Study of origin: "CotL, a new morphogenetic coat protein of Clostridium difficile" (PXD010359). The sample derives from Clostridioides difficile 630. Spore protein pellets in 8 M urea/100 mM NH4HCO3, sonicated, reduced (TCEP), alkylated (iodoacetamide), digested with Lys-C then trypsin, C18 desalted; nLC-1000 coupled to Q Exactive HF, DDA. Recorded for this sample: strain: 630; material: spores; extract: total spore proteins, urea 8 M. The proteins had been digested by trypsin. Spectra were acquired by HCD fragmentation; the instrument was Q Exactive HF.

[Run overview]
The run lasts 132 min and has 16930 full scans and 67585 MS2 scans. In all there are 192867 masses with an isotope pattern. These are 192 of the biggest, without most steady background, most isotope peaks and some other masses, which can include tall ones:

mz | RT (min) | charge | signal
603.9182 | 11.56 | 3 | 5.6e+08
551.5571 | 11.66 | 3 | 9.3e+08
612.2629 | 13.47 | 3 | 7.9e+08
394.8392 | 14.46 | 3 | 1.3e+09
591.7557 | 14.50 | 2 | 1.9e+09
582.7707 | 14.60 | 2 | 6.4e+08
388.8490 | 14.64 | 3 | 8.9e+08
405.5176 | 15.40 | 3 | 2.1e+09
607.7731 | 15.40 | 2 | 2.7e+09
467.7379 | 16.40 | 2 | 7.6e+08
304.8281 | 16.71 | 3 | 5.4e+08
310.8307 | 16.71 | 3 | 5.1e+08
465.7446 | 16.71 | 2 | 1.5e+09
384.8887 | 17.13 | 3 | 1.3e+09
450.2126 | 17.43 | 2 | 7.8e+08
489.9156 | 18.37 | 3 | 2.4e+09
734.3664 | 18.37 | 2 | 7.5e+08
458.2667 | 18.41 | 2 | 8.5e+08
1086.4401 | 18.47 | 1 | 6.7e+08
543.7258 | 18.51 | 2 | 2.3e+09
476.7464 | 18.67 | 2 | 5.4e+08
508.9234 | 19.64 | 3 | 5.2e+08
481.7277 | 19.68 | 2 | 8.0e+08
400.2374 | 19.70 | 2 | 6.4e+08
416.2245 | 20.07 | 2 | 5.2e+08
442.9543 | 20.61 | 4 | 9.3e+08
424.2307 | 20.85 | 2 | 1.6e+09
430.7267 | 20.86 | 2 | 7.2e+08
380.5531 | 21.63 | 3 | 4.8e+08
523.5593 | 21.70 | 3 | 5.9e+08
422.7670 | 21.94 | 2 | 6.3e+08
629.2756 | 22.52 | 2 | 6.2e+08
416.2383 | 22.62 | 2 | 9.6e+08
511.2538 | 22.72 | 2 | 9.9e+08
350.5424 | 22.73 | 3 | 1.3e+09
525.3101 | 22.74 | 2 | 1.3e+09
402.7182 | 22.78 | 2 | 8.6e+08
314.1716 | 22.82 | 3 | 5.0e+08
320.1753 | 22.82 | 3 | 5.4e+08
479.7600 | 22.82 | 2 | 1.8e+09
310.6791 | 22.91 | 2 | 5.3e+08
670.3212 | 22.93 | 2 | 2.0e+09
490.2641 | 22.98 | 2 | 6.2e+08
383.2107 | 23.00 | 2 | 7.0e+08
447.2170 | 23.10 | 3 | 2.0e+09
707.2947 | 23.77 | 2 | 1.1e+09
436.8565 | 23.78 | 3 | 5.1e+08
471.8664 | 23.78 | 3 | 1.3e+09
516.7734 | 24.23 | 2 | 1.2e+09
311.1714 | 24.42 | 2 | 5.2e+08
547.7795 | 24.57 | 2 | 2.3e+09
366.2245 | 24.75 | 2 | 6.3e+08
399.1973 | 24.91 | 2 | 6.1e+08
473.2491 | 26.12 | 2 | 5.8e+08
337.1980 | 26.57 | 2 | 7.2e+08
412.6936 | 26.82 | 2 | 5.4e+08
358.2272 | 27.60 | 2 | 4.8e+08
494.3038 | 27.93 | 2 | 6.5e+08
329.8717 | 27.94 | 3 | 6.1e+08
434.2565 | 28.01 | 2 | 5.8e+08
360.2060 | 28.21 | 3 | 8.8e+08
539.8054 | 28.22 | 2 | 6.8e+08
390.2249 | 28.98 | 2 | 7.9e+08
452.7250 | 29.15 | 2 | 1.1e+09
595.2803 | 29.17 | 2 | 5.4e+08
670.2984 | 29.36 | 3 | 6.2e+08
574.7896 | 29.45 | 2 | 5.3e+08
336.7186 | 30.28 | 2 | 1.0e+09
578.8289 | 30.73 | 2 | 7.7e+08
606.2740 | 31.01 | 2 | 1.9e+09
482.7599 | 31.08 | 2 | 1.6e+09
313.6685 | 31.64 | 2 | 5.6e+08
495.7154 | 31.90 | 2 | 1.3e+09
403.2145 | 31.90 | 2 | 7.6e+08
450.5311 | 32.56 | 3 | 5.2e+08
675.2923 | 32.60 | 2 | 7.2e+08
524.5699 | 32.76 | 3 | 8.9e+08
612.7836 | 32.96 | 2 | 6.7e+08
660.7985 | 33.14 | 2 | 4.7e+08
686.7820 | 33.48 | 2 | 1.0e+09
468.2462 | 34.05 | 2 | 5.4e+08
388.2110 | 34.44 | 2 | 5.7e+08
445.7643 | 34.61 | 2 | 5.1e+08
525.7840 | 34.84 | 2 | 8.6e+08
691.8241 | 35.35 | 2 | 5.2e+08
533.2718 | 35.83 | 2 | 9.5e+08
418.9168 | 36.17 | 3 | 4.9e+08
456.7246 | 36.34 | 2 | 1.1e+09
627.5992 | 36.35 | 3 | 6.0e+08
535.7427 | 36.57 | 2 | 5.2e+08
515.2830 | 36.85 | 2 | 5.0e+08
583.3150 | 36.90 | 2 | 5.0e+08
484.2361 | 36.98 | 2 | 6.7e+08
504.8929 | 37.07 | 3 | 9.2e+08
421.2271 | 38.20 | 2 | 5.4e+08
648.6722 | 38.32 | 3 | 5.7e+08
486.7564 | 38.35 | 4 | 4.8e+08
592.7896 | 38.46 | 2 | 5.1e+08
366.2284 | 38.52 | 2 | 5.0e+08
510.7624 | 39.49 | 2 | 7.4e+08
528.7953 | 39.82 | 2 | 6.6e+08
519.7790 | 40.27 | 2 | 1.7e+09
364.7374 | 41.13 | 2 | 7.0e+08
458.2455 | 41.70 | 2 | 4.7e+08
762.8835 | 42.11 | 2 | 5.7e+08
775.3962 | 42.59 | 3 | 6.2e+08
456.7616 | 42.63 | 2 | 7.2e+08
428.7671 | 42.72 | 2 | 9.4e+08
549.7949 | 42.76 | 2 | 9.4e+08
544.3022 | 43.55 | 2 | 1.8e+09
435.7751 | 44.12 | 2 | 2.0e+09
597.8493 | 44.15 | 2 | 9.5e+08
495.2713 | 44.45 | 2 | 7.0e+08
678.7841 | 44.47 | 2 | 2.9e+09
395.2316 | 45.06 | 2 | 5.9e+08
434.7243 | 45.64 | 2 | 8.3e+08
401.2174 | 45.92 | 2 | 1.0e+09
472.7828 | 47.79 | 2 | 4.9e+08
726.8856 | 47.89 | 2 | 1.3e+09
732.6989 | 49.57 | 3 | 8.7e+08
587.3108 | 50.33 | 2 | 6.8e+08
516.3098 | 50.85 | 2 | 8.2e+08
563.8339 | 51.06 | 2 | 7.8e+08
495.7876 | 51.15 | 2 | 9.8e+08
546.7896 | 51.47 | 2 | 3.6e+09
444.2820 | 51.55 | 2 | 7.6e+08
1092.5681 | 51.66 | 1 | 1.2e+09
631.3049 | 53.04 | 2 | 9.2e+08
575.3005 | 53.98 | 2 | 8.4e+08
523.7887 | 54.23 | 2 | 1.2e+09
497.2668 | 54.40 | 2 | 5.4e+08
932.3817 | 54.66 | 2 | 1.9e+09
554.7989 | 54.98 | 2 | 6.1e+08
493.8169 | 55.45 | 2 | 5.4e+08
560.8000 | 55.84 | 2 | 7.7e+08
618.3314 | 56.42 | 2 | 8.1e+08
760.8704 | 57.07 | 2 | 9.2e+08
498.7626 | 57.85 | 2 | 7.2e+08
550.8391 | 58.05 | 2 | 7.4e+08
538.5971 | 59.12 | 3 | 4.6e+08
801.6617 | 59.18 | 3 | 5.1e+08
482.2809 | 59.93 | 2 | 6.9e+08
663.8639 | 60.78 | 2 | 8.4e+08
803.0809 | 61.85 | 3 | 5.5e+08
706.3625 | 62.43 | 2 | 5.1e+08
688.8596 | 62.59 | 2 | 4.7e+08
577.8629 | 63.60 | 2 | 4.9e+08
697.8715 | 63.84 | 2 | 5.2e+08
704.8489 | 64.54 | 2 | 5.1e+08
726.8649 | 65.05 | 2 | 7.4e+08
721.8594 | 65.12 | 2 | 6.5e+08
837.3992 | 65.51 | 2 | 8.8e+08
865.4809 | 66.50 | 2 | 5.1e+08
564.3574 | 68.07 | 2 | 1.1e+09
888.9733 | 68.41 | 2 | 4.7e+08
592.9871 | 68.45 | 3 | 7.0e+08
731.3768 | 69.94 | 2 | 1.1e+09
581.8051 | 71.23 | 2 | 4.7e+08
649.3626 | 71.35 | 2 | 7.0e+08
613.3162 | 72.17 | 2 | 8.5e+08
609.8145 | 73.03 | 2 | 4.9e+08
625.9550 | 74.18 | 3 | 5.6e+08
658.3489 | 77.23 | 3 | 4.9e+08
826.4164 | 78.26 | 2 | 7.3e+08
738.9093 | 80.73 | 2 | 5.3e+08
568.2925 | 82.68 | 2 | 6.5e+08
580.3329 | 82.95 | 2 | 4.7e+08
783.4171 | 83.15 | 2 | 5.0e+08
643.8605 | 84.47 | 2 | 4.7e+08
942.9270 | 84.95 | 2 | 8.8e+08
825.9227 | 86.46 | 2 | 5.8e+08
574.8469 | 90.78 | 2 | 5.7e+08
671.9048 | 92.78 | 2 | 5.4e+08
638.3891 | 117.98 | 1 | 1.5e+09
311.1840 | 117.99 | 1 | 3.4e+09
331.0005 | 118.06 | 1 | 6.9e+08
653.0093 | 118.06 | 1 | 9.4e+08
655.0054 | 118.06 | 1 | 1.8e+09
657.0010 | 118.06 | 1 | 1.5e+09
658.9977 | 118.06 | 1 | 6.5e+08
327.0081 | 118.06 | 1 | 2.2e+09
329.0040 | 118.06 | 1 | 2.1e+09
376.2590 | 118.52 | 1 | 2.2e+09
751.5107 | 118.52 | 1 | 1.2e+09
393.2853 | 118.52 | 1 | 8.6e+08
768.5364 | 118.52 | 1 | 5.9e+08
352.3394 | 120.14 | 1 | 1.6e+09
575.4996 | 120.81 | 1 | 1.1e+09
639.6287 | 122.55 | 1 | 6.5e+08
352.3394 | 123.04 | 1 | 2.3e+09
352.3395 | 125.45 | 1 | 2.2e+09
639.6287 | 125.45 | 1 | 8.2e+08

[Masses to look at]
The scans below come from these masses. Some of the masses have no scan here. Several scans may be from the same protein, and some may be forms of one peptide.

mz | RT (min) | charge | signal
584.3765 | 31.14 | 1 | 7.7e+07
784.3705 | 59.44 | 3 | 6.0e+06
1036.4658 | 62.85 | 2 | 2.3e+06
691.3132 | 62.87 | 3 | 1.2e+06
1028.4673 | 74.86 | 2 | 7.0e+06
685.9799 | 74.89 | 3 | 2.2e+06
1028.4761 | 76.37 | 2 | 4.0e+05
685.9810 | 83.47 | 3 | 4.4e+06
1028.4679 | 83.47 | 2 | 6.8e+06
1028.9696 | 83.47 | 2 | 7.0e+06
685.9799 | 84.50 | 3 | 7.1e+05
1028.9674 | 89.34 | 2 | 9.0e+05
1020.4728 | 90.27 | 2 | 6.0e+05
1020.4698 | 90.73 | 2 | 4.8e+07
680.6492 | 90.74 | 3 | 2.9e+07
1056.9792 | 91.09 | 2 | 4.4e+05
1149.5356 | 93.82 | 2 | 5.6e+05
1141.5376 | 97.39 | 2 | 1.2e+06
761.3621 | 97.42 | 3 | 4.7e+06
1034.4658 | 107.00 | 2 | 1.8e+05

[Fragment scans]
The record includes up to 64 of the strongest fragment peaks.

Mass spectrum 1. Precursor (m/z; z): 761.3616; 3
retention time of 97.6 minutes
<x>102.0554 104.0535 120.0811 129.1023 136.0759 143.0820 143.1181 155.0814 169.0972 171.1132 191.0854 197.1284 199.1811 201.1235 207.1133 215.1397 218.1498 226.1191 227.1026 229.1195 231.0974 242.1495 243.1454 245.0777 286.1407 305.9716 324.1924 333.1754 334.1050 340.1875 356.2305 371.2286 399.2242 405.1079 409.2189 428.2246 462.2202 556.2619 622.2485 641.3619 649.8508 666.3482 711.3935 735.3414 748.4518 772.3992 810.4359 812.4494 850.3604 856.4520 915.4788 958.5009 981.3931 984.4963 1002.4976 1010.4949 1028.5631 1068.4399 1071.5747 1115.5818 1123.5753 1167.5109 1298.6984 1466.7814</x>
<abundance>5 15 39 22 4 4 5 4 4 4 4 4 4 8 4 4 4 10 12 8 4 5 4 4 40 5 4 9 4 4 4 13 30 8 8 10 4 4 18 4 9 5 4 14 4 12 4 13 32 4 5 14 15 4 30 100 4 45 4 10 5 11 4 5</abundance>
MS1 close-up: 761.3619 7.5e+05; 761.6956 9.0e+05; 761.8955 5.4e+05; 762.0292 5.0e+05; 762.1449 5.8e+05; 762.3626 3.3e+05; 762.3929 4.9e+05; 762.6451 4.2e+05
Peak identities: 218.1498 [y2 +AK] | 333.1754 [y3 +D] | 462.2202 [y4 +E] | 622.2485 [y5 +C[Carbamidomethyl]] | 735.3414 [y6 +I] | 850.3604 [y7 +D] | 981.3931 [y8 +M] | 1068.4399 [y9 +S] | 1167.5109 [y10 +V] | 243.1454 [b2 +NK] | 356.2305 [b3 +I] | 641.3619 [b6 +VDA] | 772.3992 [b7 +M] | 1002.4976 [b9 +TE] | 1115.5818 [b10 +L] | 129.1023 [y1-H2O] | 201.1235 [y2-NH3] | 226.1191 [b2-NH3] | 428.2246 [b8-H2O^2] | 984.4963 [b9-H2O] | 286.1407 [int(VDA)] | 334.1050 [int(SMD)] | 399.2242 [int(IVDA)] | 405.1079 [int(C[Carbamidomethyl]ED)] | 102.0554 [imm. E] | 104.0535 [imm. M]
Possible sequences:
  NKIVDAMTELVSMDIC[Carbamidomethyl]EDAK, 99%
Protein: Pyruvate:ferredoxin oxidoreductase (pfo, Q183B6)

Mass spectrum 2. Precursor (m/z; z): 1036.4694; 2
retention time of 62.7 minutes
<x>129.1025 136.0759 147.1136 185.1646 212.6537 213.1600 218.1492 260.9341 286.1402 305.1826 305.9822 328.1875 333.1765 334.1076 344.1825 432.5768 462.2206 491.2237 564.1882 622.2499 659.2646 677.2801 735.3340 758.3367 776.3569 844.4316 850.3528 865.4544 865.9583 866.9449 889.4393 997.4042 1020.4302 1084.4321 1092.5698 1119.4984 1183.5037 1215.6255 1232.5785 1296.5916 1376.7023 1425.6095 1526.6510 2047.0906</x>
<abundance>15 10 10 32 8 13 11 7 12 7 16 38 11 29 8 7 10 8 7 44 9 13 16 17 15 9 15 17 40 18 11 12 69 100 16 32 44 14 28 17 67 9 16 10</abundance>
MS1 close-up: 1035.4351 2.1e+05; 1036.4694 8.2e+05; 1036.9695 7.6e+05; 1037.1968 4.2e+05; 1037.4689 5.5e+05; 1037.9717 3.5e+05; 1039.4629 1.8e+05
Relative to scan 1, the neutral mass is about 210.14 Da lighter. Shared peaks include that scan's y2, y3, y4, y5, y6 and y7.
Peak identities: 147.1136 [y1 +K] | 218.1492 [y2 +A] | 333.1765 [y3 +D] | 462.2206 [y4 +E] | 622.2499 [y5 +C[Carbamidomethyl]] | 735.3340 [y6 +I] | 850.3528 [y7 +D] | 997.4042 [y8 +M[Oxidation]] | 1084.4321 [y9 +S] | 1183.5037 [y10 +V] | 1296.5916 [y11 +L] | 1425.6095 [y12 +E] | 1526.6510 [y13 +T] | 213.1600 [b2 +IV] | 328.1875 [b3 +D] | 776.3569 [b7] | 889.4393 [b8 +L] | 129.1025 [y1-H2O] | 1020.4302 [y9-CH4SO] | 1119.4984 [y10-CH4SO] | 1232.5785 [y11-CH4SO] | 758.3367 [b7-H2O] | 185.1646 [a2] | 286.1402 [int(VDA)] | 334.1076 [int(DAM[Oxidation])] | 344.1825 [int(TEL)]
Possible sequences:
  IVDAM[Oxidation]TELVSM[Oxidation]DIC[Carbamidomethyl]EDAK, 99%
Protein: Pyruvate:ferredoxin oxidoreductase (pfo, Q183B6)

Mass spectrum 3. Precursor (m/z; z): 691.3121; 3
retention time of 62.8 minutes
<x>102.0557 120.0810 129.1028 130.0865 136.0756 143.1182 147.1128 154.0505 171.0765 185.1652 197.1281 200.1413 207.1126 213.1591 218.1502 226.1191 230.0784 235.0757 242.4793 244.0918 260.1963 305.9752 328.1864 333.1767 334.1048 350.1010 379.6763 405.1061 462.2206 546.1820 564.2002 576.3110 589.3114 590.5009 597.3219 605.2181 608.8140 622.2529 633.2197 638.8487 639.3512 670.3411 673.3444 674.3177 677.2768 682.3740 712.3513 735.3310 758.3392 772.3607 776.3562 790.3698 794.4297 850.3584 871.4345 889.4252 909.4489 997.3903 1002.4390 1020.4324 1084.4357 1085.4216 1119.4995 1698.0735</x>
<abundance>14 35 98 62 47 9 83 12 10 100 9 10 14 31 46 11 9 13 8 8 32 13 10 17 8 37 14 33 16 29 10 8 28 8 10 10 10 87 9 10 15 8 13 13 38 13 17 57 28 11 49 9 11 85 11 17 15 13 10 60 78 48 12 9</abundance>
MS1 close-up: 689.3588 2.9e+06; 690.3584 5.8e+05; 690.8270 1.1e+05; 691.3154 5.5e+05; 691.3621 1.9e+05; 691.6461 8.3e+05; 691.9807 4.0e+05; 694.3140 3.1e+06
Same neutral mass as scan 2, at another charge and at about the same time. Recurring here: that scan's y2, y3, y4, y5, y6, y7, y8 and y9.
Peak identities: 147.1128 [y1 +K] | 218.1502 [y2 +A] | 333.1767 [y3 +D] | 462.2206 [y4 +E] | 622.2529 [y5 +C[Carbamidomethyl]] | 735.3310 [y6 +I] | 850.3584 [y7 +D] | 997.3903 [y8 +M[Oxidation]] | 1084.4357 [y9 +S] | 213.1591 [b2 +IV] | 328.1864 [b3 +D] | 776.3562 [b7] | 889.4252 [b8 +L] | 129.1028 [y1-H2O] | 130.0865 [y1-NH3] | 200.1413 [y2-H2O] | 605.2181 [y5-NH3] | 1020.4324 [y9-CH4SO] | 1119.4995 [y10-CH4SO] | 712.3513 [b7-CH4SO] | 758.3392 [b7-H2O] | 871.4345 [b8-H2O] | 185.1652 [a2] | 235.0757 [int(SM[Oxidation])] | 334.1048 [int(DAM[Oxidation])] | 350.1010 [int(SM[Oxidation]D)] | 405.1061 [int(C[Carbamidomethyl]ED)] | 102.0557 [imm. E]
Possible sequences:
  IVDAM[Oxidation]TELVSM[Oxidation]DIC[Carbamidomethyl]EDAK, 99%
Protein: Pyruvate:ferredoxin oxidoreductase (pfo, Q183B6)

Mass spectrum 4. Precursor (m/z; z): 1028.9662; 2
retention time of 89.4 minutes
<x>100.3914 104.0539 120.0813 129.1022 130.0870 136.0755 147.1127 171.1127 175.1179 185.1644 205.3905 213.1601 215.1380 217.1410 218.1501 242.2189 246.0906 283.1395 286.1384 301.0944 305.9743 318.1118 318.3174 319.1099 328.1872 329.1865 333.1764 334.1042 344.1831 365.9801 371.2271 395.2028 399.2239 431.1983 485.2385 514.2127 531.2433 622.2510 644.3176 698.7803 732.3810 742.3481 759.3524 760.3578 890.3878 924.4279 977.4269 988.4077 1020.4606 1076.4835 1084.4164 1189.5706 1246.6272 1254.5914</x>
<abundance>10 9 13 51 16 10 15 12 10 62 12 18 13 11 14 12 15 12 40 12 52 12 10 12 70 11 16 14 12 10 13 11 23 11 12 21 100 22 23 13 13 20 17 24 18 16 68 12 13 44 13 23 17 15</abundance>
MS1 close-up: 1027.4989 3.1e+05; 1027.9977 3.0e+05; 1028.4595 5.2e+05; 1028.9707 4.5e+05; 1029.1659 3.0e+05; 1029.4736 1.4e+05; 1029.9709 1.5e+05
Peak identities: 147.1127 [y1 +K] | 218.1501 [y2 +A] | 333.1764 [y3 +D] | 622.2510 [y5 +C[Carbamidomethyl]E] | 213.1601 [b2 +IV] | 328.1872 [b3 +D] | 399.2239 [b4 +A] | 760.3578 [b7 +MTE] | 129.1022 [y1-H2O] | 130.0870 [y1-NH3] | 742.3481 [b7-H2O] | 185.1644 [a2] | 371.2271 [a4] | 286.1384 [int(VDA)] | 318.1118 [int(DAM)] | 344.1831 [int(TEL)] | 104.0539 [imm. M]
Possible sequences:
  IVDAMTELVSM[Oxidation]DIC[Carbamidomethyl]EDAK at M+1, 99%
Protein: Pyruvate:ferredoxin oxidoreductase (pfo, Q183B6)

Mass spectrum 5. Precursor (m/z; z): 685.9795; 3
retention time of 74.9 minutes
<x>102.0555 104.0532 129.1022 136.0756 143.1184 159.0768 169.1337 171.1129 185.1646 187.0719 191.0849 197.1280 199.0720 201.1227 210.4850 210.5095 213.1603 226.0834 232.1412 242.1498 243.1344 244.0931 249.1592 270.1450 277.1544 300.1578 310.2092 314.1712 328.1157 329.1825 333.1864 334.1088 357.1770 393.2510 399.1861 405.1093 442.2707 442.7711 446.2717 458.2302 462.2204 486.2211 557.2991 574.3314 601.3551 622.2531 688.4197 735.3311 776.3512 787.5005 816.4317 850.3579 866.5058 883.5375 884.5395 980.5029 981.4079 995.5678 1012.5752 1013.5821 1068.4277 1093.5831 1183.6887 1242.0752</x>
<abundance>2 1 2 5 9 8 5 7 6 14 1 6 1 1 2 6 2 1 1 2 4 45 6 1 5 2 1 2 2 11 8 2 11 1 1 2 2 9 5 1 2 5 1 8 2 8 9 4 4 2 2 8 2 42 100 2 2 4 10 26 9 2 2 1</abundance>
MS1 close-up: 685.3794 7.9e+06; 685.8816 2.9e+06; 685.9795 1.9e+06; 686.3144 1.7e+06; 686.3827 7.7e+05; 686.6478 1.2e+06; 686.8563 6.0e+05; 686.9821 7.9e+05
Against scan 3, the neutral mass is about 16.00 Da lighter. The peaks in common include that scan's b2, b7, y4, y5, y6 and y7. Shifted by that mass: scan 3's y8 to 981.4079, y9 to 1068.4277.
Peak identities: 462.2204 [y4] | 622.2531 [y5 +C[Carbamidomethyl]] | 735.3311 [y6 +I] | 850.3579 [y7 +D] | 981.4079 [y8 +M] | 1068.4277 [y9 +S] | 213.1603 [b2 +IV] | 776.3512 [b7] | 129.1022 [y1-H2O] | 201.1227 [y2-NH3] | 185.1646 [a2] | 102.0555 [imm. E] | 104.0532 [imm. M]
Possible sequences:
  IVDAM[Oxidation]TELVSMDIC[Carbamidomethyl]EDAK, 90%
Protein: Pyruvate:ferredoxin oxidoreductase (pfo, Q183B6)
Another precursor seems to contribute: DAGLEPVIQITGR (2+), giving 187.0719 [b2] | 232.1412 [y2] | 244.0931 [b3] | 333.1864 [y3] | 357.1770 [b4] | 446.2717 [y4] | 486.2211 [b5] | 574.3314 [y5] | 883.5375 [y8] | 1012.5752 [y9]

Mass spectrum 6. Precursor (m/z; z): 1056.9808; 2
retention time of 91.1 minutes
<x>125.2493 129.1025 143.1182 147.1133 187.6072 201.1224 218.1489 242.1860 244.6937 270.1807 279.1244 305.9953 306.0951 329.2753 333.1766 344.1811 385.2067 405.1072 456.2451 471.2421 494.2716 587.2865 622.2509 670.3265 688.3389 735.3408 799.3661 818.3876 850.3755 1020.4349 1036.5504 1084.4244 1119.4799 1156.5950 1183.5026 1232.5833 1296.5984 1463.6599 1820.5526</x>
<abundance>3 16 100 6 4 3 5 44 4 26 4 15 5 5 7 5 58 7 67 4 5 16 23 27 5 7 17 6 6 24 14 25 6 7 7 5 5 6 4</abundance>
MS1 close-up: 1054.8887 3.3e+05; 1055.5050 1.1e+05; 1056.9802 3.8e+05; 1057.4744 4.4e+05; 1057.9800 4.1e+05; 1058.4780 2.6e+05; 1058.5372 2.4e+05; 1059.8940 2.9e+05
Against scan 2, this peptide measures about 41.02 Da heavier. Recurring here: scan 2's y1, y2, y3, y5, y6, y9, y10 and y11.
Peak identities: 147.1133 [y1 +K] | 218.1489 [y2 +A] | 333.1766 [y3 +D] | 622.2509 [y5 +C[Carbamidomethyl]E] | 735.3408 [y6 +I] | 850.3755 [y7 +D] | 1084.4244 [y9 +SM[Oxidation]] | 1183.5026 [y10 +V] | 1296.5984 [y11 +L] | 270.1807 [b2 +[Carbamidomethyl]-IV] | 385.2067 [b3 +D] | 456.2451 [b4 +A] | 587.2865 [b5 +M] | 688.3389 [b6 +T] | 129.1025 [y1-H2O] | 201.1224 [y2-NH3] | 1020.4349 [y9-CH4SO] | 1232.5833 [y11-CH4SO] | 670.3265 [b6-H2O] | 799.3661 [b7-H2O] | 143.1182 [a1] | 242.1860 [a2] | 344.1811 [int(TEL)] | 405.1072 [int(C[Carbamidomethyl]ED)]
Possible sequences:
  [Carbamidomethyl]-IVDAMTELVSM[Oxidation]DIC[Carbamidomethyl]EDAK, 75%
Protein: Pyruvate:ferredoxin oxidoreductase (pfo, Q183B6), if the peptide is right

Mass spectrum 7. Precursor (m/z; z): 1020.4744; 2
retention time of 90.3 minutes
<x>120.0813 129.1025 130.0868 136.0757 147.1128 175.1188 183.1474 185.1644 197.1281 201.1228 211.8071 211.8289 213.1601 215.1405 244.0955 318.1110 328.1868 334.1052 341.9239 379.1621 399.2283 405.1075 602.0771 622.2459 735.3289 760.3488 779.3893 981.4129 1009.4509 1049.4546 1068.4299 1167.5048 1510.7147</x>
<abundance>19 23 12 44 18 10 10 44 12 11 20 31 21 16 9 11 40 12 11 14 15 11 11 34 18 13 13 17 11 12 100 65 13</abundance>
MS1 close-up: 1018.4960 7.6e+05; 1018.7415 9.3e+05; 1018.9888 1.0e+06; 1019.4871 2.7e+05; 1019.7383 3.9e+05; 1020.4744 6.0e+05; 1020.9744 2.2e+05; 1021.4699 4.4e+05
Compared with scan 5, the neutral mass is about 15.98 Da lighter. Shared peaks include scan 5's b2, y5, y6, y8 and y9.
Peak identities: 147.1128 [y1 +K] | 622.2459 [y5] | 735.3289 [y6 +I] | 981.4129 [y8 +MD] | 1068.4299 [y9 +S] | 1167.5048 [y10 +V] | 213.1601 [b2 +IV] | 328.1868 [b3 +D] | 399.2283 [b4 +A] | 760.3488 [b7 +MTE] | 129.1025 [y1-H2O] | 130.0868 [y1-NH3] | 201.1228 [y2-NH3] | 185.1644 [a2] | 318.1110 [int(DAM)] | 334.1052 [int(SMD)] | 405.1075 [int(C[Carbamidomethyl]ED)]
Possible sequences:
  IVDAMTELVSMDIC[Carbamidomethyl]EDAK, 99%
Protein: Pyruvate:ferredoxin oxidoreductase (pfo, Q183B6)

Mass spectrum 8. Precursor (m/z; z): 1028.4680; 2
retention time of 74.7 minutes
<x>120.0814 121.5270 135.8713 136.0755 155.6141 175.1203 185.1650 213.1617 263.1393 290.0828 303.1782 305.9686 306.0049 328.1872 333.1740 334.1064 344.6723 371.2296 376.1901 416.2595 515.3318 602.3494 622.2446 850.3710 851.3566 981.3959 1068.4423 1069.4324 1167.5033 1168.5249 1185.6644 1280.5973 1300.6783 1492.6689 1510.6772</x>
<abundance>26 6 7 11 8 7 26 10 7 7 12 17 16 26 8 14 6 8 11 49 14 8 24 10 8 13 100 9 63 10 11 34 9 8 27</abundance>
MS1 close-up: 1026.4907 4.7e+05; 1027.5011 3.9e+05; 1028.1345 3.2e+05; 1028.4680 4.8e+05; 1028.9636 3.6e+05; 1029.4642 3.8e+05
The same neutral mass as scan 5, at another charge and at about the same time. Shared peaks include scan 5's b2, y5, y7, y8 and y9.
Peak identities: 333.1740 [y3 +DAK] | 622.2446 [y5 +C[Carbamidomethyl]E] | 850.3710 [y7 +DI] | 981.3959 [y8 +M] | 1068.4423 [y9 +S] | 1167.5033 [y10 +V] | 1280.5973 [y11 +L] | 1510.6772 [y13 +TE] | 213.1617 [b2 +IV] | 328.1872 [b3 +D] | 1492.6689 [y13-H2O] | 185.1650 [a2] | 290.0828 [int(C[Carbamidomethyl]E)] | 334.1064 [int(DAM[Oxidation])]
Possible sequences:
  IVDAM[Oxidation]TELVSMDIC[Carbamidomethyl]EDAK, 99%
Protein: Pyruvate:ferredoxin oxidoreductase (pfo, Q183B6)

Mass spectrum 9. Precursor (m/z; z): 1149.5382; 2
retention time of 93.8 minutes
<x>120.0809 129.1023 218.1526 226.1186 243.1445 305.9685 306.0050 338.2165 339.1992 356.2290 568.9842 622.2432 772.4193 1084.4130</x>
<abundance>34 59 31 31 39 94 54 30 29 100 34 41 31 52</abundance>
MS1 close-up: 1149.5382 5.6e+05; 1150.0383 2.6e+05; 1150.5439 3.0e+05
Relative to scan 1, this peptide measures about 16.00 Da heavier. The peaks in common include scan 1's b2, b3, y2 and y5.
Peak identities: 218.1526 [y2 +AK] | 622.2432 [y5 +C[Carbamidomethyl]ED] | 1084.4130 [y9] | 243.1445 [b2 +NK] | 356.2290 [b3 +I] | 129.1023 [y1-H2O] | 226.1186 [b2-NH3] | 338.2165 [b3-H2O] | 339.1992 [b3-NH3]
Possible sequences:
  NKIVDAMTELVSM[Oxidation]DIC[Carbamidomethyl]EDAK, 85%
  NKIVDAM[Oxidation]TELVSMDIC[Carbamidomethyl]EDAK, 5%
Localization is not certain.
Protein: Pyruvate:ferredoxin oxidoreductase (pfo, Q183B6)

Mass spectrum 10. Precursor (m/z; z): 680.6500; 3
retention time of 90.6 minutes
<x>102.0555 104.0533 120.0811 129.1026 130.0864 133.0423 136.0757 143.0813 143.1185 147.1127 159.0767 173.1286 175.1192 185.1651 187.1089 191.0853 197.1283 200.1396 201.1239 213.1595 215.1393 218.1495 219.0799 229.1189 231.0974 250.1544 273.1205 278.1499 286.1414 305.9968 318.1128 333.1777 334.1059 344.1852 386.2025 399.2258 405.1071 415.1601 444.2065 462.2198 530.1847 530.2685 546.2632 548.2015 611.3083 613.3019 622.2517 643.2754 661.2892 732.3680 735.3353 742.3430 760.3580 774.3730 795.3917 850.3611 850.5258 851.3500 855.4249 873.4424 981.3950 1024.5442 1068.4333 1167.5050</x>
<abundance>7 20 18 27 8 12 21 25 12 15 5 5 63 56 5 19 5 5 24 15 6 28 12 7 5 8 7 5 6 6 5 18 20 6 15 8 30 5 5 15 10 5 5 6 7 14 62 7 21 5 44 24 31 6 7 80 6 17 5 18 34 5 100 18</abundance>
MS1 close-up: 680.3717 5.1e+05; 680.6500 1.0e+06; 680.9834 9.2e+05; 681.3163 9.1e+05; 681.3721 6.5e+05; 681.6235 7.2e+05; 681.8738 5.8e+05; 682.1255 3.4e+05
The same neutral mass as scan 7, at another charge and at about the same time. The peaks in common include that scan's b4, b7, y1, y5, y6, y8, y9 and y10.
Peak identities: 147.1127 [y1 +K] | 218.1495 [y2 +A] | 333.1777 [y3 +D] | 462.2198 [y4 +E] | 622.2517 [y5 +C[Carbamidomethyl]] | 735.3353 [y6 +I] | 850.3611 [y7 +D] | 981.3950 [y8 +M] | 1068.4333 [y9 +S] | 1167.5050 [y10 +V] | 213.1595 [b2 +IV] | 399.2258 [b4 +DA] | 530.2685 [b5 +M] | 760.3580 [b7 +TE] | 873.4424 [b8 +L] | 129.1026 [y1-H2O] | 130.0864 [y1-NH3] | 200.1396 [y2-H2O] | 201.1239 [y2-NH3] | 444.2065 [y4-H2O] | 613.3019 [b6-H2O] | 742.3430 [b7-H2O] | 855.4249 [b8-H2O] | 185.1651 [a2] | 187.1089 [int(VS)] | 191.0853 [int(SM-CO)] | 219.0799 [int(SM)] | 229.1189 [int(DI)] | 231.0974 [int(TE)] | 286.1414 [int(VDA)] | 318.1128 [int(DAM)] | 334.1059 [int(SMD)] | 344.1852 [int(TEL)] | 405.1071 [int(C[Carbamidomethyl]ED)] | 102.0555 [imm. E] | 104.0533 [imm. M] | 133.0423 [imm. C(cam)]
Possible sequences:
  IVDAMTELVSMDIC[Carbamidomethyl]EDAK, 99%
Protein: Pyruvate:ferredoxin oxidoreductase (pfo, Q183B6)

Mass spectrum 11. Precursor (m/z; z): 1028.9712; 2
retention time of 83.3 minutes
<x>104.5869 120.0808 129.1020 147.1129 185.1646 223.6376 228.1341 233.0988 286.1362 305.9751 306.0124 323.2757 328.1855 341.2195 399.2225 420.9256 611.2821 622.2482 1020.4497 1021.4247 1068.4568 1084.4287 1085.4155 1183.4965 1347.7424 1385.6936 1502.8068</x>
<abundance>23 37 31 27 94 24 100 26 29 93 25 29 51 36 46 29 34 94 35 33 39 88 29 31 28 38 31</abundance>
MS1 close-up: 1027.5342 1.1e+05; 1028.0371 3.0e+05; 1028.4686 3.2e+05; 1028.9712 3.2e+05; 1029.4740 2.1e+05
Peak identities: 147.1129 [y1 +K] | 622.2482 [y5] | 1084.4287 [y9] | 1183.4965 [y10 +V] | 328.1855 [b3 +IVD] | 399.2225 [b4 +A] | 129.1020 [y1-H2O] | 185.1646 [a2]
Possible sequences:
  IVDAMTELVSM[Oxidation]DIC[Carbamidomethyl]EDAK at M+1, 90%
Protein: Pyruvate:ferredoxin oxidoreductase (pfo, Q183B6)

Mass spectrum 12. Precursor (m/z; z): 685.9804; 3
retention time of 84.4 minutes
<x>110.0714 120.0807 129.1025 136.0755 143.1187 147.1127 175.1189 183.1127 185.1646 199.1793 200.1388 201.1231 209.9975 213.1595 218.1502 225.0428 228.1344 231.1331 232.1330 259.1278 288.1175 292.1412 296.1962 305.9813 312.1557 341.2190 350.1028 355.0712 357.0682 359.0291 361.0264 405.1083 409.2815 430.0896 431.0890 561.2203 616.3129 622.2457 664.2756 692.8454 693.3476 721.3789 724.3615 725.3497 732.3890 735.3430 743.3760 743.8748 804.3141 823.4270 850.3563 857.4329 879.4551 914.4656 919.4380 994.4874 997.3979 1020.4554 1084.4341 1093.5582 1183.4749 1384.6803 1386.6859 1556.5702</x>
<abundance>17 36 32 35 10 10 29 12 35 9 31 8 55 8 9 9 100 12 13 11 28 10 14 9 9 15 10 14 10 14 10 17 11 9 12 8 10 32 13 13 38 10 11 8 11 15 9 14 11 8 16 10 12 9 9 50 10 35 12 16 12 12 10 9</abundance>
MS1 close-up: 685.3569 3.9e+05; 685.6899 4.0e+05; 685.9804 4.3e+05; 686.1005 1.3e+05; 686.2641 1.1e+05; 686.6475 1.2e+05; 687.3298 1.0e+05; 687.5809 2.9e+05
Same neutral mass as scan 8, in a different charge state, but 10 min later. A modification may sit on another residue here, which would move the fragments between the two sites. Shared peaks include scan 8's b2, y5 and y7.
Peak identities: 147.1127 [y1 +K] | 218.1502 [y2 +A] | 622.2457 [y5 +C[Carbamidomethyl]ED] | 735.3430 [y6 +I] | 850.3563 [y7 +D] | 997.3979 [y8 +M[Oxidation]] | 1084.4341 [y9 +S] | 1183.4749 [y10 +V] | 213.1595 [b2 +IV] | 129.1025 [y1-H2O] | 200.1388 [y2-H2O] | 201.1231 [y2-NH3] | 185.1646 [a2]
Possible sequences:
  IVDAMTELVSM[Oxidation]DIC[Carbamidomethyl]EDAK, 99%
Protein: Pyruvate:ferredoxin oxidoreductase (pfo, Q183B6)

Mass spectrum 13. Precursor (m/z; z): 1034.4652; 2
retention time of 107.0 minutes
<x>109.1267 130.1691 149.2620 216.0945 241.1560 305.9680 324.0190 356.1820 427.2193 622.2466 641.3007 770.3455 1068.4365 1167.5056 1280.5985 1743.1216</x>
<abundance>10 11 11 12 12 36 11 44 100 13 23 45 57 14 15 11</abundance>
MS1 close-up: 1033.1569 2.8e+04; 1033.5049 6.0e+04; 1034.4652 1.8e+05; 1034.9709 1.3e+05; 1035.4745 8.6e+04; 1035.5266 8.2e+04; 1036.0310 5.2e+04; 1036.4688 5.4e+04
Peak identities: 622.2466 [y5] | 1068.4365 [y9] | 1167.5056 [y10 +V] | 1280.5985 [y11 +L] | 241.1560 [b2 +[Formyl]-IV] | 356.1820 [b3 +D] | 427.2193 [b4 +A] | 641.3007 [b6-H2O] | 770.3455 [b7-H2O]
Possible sequences:
  [Formyl]-IVDAMTELVSMDIC[Carbamidomethyl]EDAK, 40%
Protein: Pyruvate:ferredoxin oxidoreductase (pfo, Q183B6), if the peptide is right

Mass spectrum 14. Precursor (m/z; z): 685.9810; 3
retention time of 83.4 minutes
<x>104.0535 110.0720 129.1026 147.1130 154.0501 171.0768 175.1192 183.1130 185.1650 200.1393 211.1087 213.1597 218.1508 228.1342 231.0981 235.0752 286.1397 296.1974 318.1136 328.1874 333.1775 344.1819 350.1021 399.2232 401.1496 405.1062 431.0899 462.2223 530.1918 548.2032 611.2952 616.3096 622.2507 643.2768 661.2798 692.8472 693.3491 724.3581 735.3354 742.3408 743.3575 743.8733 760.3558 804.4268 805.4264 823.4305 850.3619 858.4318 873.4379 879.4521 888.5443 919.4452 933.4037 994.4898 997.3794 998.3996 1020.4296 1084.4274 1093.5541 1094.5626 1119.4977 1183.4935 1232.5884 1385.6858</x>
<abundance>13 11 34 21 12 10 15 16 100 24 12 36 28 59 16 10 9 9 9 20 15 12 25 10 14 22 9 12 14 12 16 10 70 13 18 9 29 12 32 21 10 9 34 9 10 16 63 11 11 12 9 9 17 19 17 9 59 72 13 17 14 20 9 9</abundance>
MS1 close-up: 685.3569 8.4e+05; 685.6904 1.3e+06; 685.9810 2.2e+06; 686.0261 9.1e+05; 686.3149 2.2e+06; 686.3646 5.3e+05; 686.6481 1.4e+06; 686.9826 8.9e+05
Same neutral mass as scan 8, at another charge, but 9 min later. A modification may sit on another residue here, which would move the fragments between the two sites. Shared peaks include scan 8's b2, b3, y3, y5 and y7.
Peak identities: 147.1130 [y1 +K] | 218.1508 [y2 +A] | 333.1775 [y3 +D] | 462.2223 [y4 +E] | 622.2507 [y5 +C[Carbamidomethyl]] | 735.3354 [y6 +I] | 850.3619 [y7 +D] | 1084.4274 [y9 +SM[Oxidation]] | 1183.4935 [y10 +V] | 213.1597 [b2 +IV] | 328.1874 [b3 +D] | 399.2232 [b4 +A] | 760.3558 [b7 +MTE] | 873.4379 [b8 +L] | 129.1026 [y1-H2O] | 200.1393 [y2-H2O] | 933.4037 [y8-CH4SO] | 1020.4296 [y9-CH4SO] | 1119.4977 [y10-CH4SO] | 1232.5884 [y11-CH4SO] | 742.3408 [b7-H2O] | 185.1650 [a2] | 231.0981 [int(TE)] | 235.0752 [int(SM[Oxidation])] | 286.1397 [int(VDA)] | 318.1136 [int(DAM)] | 344.1819 [int(TEL)] | 350.1021 [int(SM[Oxidation]D)] | 405.1062 [int(C[Carbamidomethyl]ED)] | 104.0535 [imm. M]
Possible sequences:
  IVDAMTELVSM[Oxidation]DIC[Carbamidomethyl]EDAK, 99%
Protein: Pyruvate:ferredoxin oxidoreductase (pfo, Q183B6)

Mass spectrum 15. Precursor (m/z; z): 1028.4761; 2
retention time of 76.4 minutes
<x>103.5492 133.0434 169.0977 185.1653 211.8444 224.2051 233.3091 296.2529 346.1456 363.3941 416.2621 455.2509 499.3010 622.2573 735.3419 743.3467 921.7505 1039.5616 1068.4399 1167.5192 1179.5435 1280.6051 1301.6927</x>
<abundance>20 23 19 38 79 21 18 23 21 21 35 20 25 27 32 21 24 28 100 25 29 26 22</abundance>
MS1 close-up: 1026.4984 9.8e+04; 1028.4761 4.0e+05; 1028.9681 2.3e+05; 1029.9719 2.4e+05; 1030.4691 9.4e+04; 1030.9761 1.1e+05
The same precursor as scan 8, but 2 min later. The peaks in common include scan 8's y5, y9, y10 and y11.
Peak identities: 622.2573 [y5] | 735.3419 [y6 +I] | 1068.4399 [y9 +SMD] | 1167.5192 [y10 +V] | 1280.6051 [y11 +L] | 185.1653 [a2] | 133.0434 [imm. C(cam)]
Possible sequences:
  IVDAM[Oxidation]TELVSMDIC[Carbamidomethyl]EDAK, 90%
Protein: Pyruvate:ferredoxin oxidoreductase (pfo, Q183B6)

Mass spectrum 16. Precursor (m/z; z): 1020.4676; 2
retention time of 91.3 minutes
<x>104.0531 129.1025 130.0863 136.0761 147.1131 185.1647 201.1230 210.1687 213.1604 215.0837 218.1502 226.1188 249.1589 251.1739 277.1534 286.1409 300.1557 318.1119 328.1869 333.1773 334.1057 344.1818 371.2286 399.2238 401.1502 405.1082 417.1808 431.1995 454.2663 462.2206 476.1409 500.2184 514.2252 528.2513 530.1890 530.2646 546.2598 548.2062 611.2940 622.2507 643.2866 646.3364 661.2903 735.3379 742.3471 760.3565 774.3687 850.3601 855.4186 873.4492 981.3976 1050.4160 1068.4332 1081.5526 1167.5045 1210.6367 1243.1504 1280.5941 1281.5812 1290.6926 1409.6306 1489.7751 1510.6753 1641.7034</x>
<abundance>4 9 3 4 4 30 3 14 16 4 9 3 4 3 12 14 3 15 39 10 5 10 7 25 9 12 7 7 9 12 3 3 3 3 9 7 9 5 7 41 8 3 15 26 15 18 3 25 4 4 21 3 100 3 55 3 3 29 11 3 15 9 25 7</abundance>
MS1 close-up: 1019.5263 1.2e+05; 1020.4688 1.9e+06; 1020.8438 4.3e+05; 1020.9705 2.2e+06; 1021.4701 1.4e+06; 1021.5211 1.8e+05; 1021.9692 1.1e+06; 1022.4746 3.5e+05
Same neutral mass as scan 10, in a different charge state. Shared peaks include scan 10's y3, y4, y5, y6, y7, y8, y9 and y10.
Peak identities: 147.1131 [y1 +K] | 218.1502 [y2 +A] | 333.1773 [y3 +D] | 462.2206 [y4 +E] | 622.2507 [y5 +C[Carbamidomethyl]] | 735.3379 [y6 +I] | 850.3601 [y7 +D] | 981.3976 [y8 +M] | 1068.4332 [y9 +S] | 1167.5045 [y10 +V] | 1280.5941 [y11 +L] | 1409.6306 [y12 +E] | 1510.6753 [y13 +T] | 213.1604 [b2 +IV] | 328.1869 [b3 +D] | 399.2238 [b4 +A] | 530.2646 [b5 +M] | 760.3565 [b7 +TE] | 129.1025 [y1-H2O] | 130.0863 [y1-NH3] | 201.1230 [y2-NH3] | 1050.4160 [y9-H2O] | 742.3471 [b7-H2O] | 185.1647 [a2] | 371.2286 [a4] | 286.1409 [int(VDA)] | 318.1119 [int(DAM)] | 334.1057 [int(SMD)] | 344.1818 [int(TEL)] | 405.1082 [int(C[Carbamidomethyl]ED)] | 417.1808 [int(VDAM)] | 104.0531 [imm. M]
Possible sequences:
  IVDAMTELVSMDIC[Carbamidomethyl]EDAK, 99%
Protein: Pyruvate:ferredoxin oxidoreductase (pfo, Q183B6)

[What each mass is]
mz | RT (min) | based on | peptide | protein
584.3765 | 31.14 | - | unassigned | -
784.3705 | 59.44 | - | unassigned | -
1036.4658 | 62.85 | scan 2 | IVDAM[Oxidation]TELVSM[Oxidation]DIC[Carbamidomethyl]EDAK | pfo
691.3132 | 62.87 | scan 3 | IVDAM[Oxidation]TELVSM[Oxidation]DIC[Carbamidomethyl]EDAK | pfo
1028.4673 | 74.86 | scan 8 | IVDAM[Oxidation]TELVSMDIC[Carbamidomethyl]EDAK | pfo
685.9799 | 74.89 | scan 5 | IVDAM[Oxidation]TELVSMDIC[Carbamidomethyl]EDAK | pfo
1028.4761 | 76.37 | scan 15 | IVDAM[Oxidation]TELVSMDIC[Carbamidomethyl]EDAK | pfo
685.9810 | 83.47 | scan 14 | IVDAMTELVSM[Oxidation]DIC[Carbamidomethyl]EDAK | pfo
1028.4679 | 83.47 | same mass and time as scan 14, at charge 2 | IVDAMTELVSM[Oxidation]DIC[Carbamidomethyl]EDAK | pfo
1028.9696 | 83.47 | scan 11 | IVDAMTELVSM[Oxidation]DIC[Carbamidomethyl]EDAK at M+1 | pfo
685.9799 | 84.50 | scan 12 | IVDAMTELVSM[Oxidation]DIC[Carbamidomethyl]EDAK | pfo
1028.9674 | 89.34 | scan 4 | IVDAMTELVSM[Oxidation]DIC[Carbamidomethyl]EDAK at M+1 | pfo
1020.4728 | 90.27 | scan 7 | IVDAMTELVSMDIC[Carbamidomethyl]EDAK | pfo
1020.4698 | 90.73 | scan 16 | IVDAMTELVSMDIC[Carbamidomethyl]EDAK | pfo
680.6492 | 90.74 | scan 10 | IVDAMTELVSMDIC[Carbamidomethyl]EDAK | pfo
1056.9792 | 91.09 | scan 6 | [Carbamidomethyl]-IVDAMTELVSM[Oxidation]DIC[Carbamidomethyl]EDAK (uncertain) | pfo, if the peptide is right
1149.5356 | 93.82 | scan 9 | NKIVDAMTELVSM[Oxidation]DIC[Carbamidomethyl]EDAK (site uncertain) | pfo
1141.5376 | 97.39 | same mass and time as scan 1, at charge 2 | NKIVDAMTELVSMDIC[Carbamidomethyl]EDAK | pfo
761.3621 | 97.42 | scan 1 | NKIVDAMTELVSMDIC[Carbamidomethyl]EDAK | pfo
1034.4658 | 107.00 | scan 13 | [Formyl]-IVDAMTELVSMDIC[Carbamidomethyl]EDAK (only a guess) | pfo, if the peptide is right

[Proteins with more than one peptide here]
- Scans 1, 2, 3, 4, 5, 7, 8, 9, 10, 11, 12, 14, 15 and 16: 2 peptides of Pyruvate:ferredoxin oxidoreductase (pfo, Q183B6). These scans cover residues 891-910 of its 1179 residues. Scans 6 and 13 may belong here too.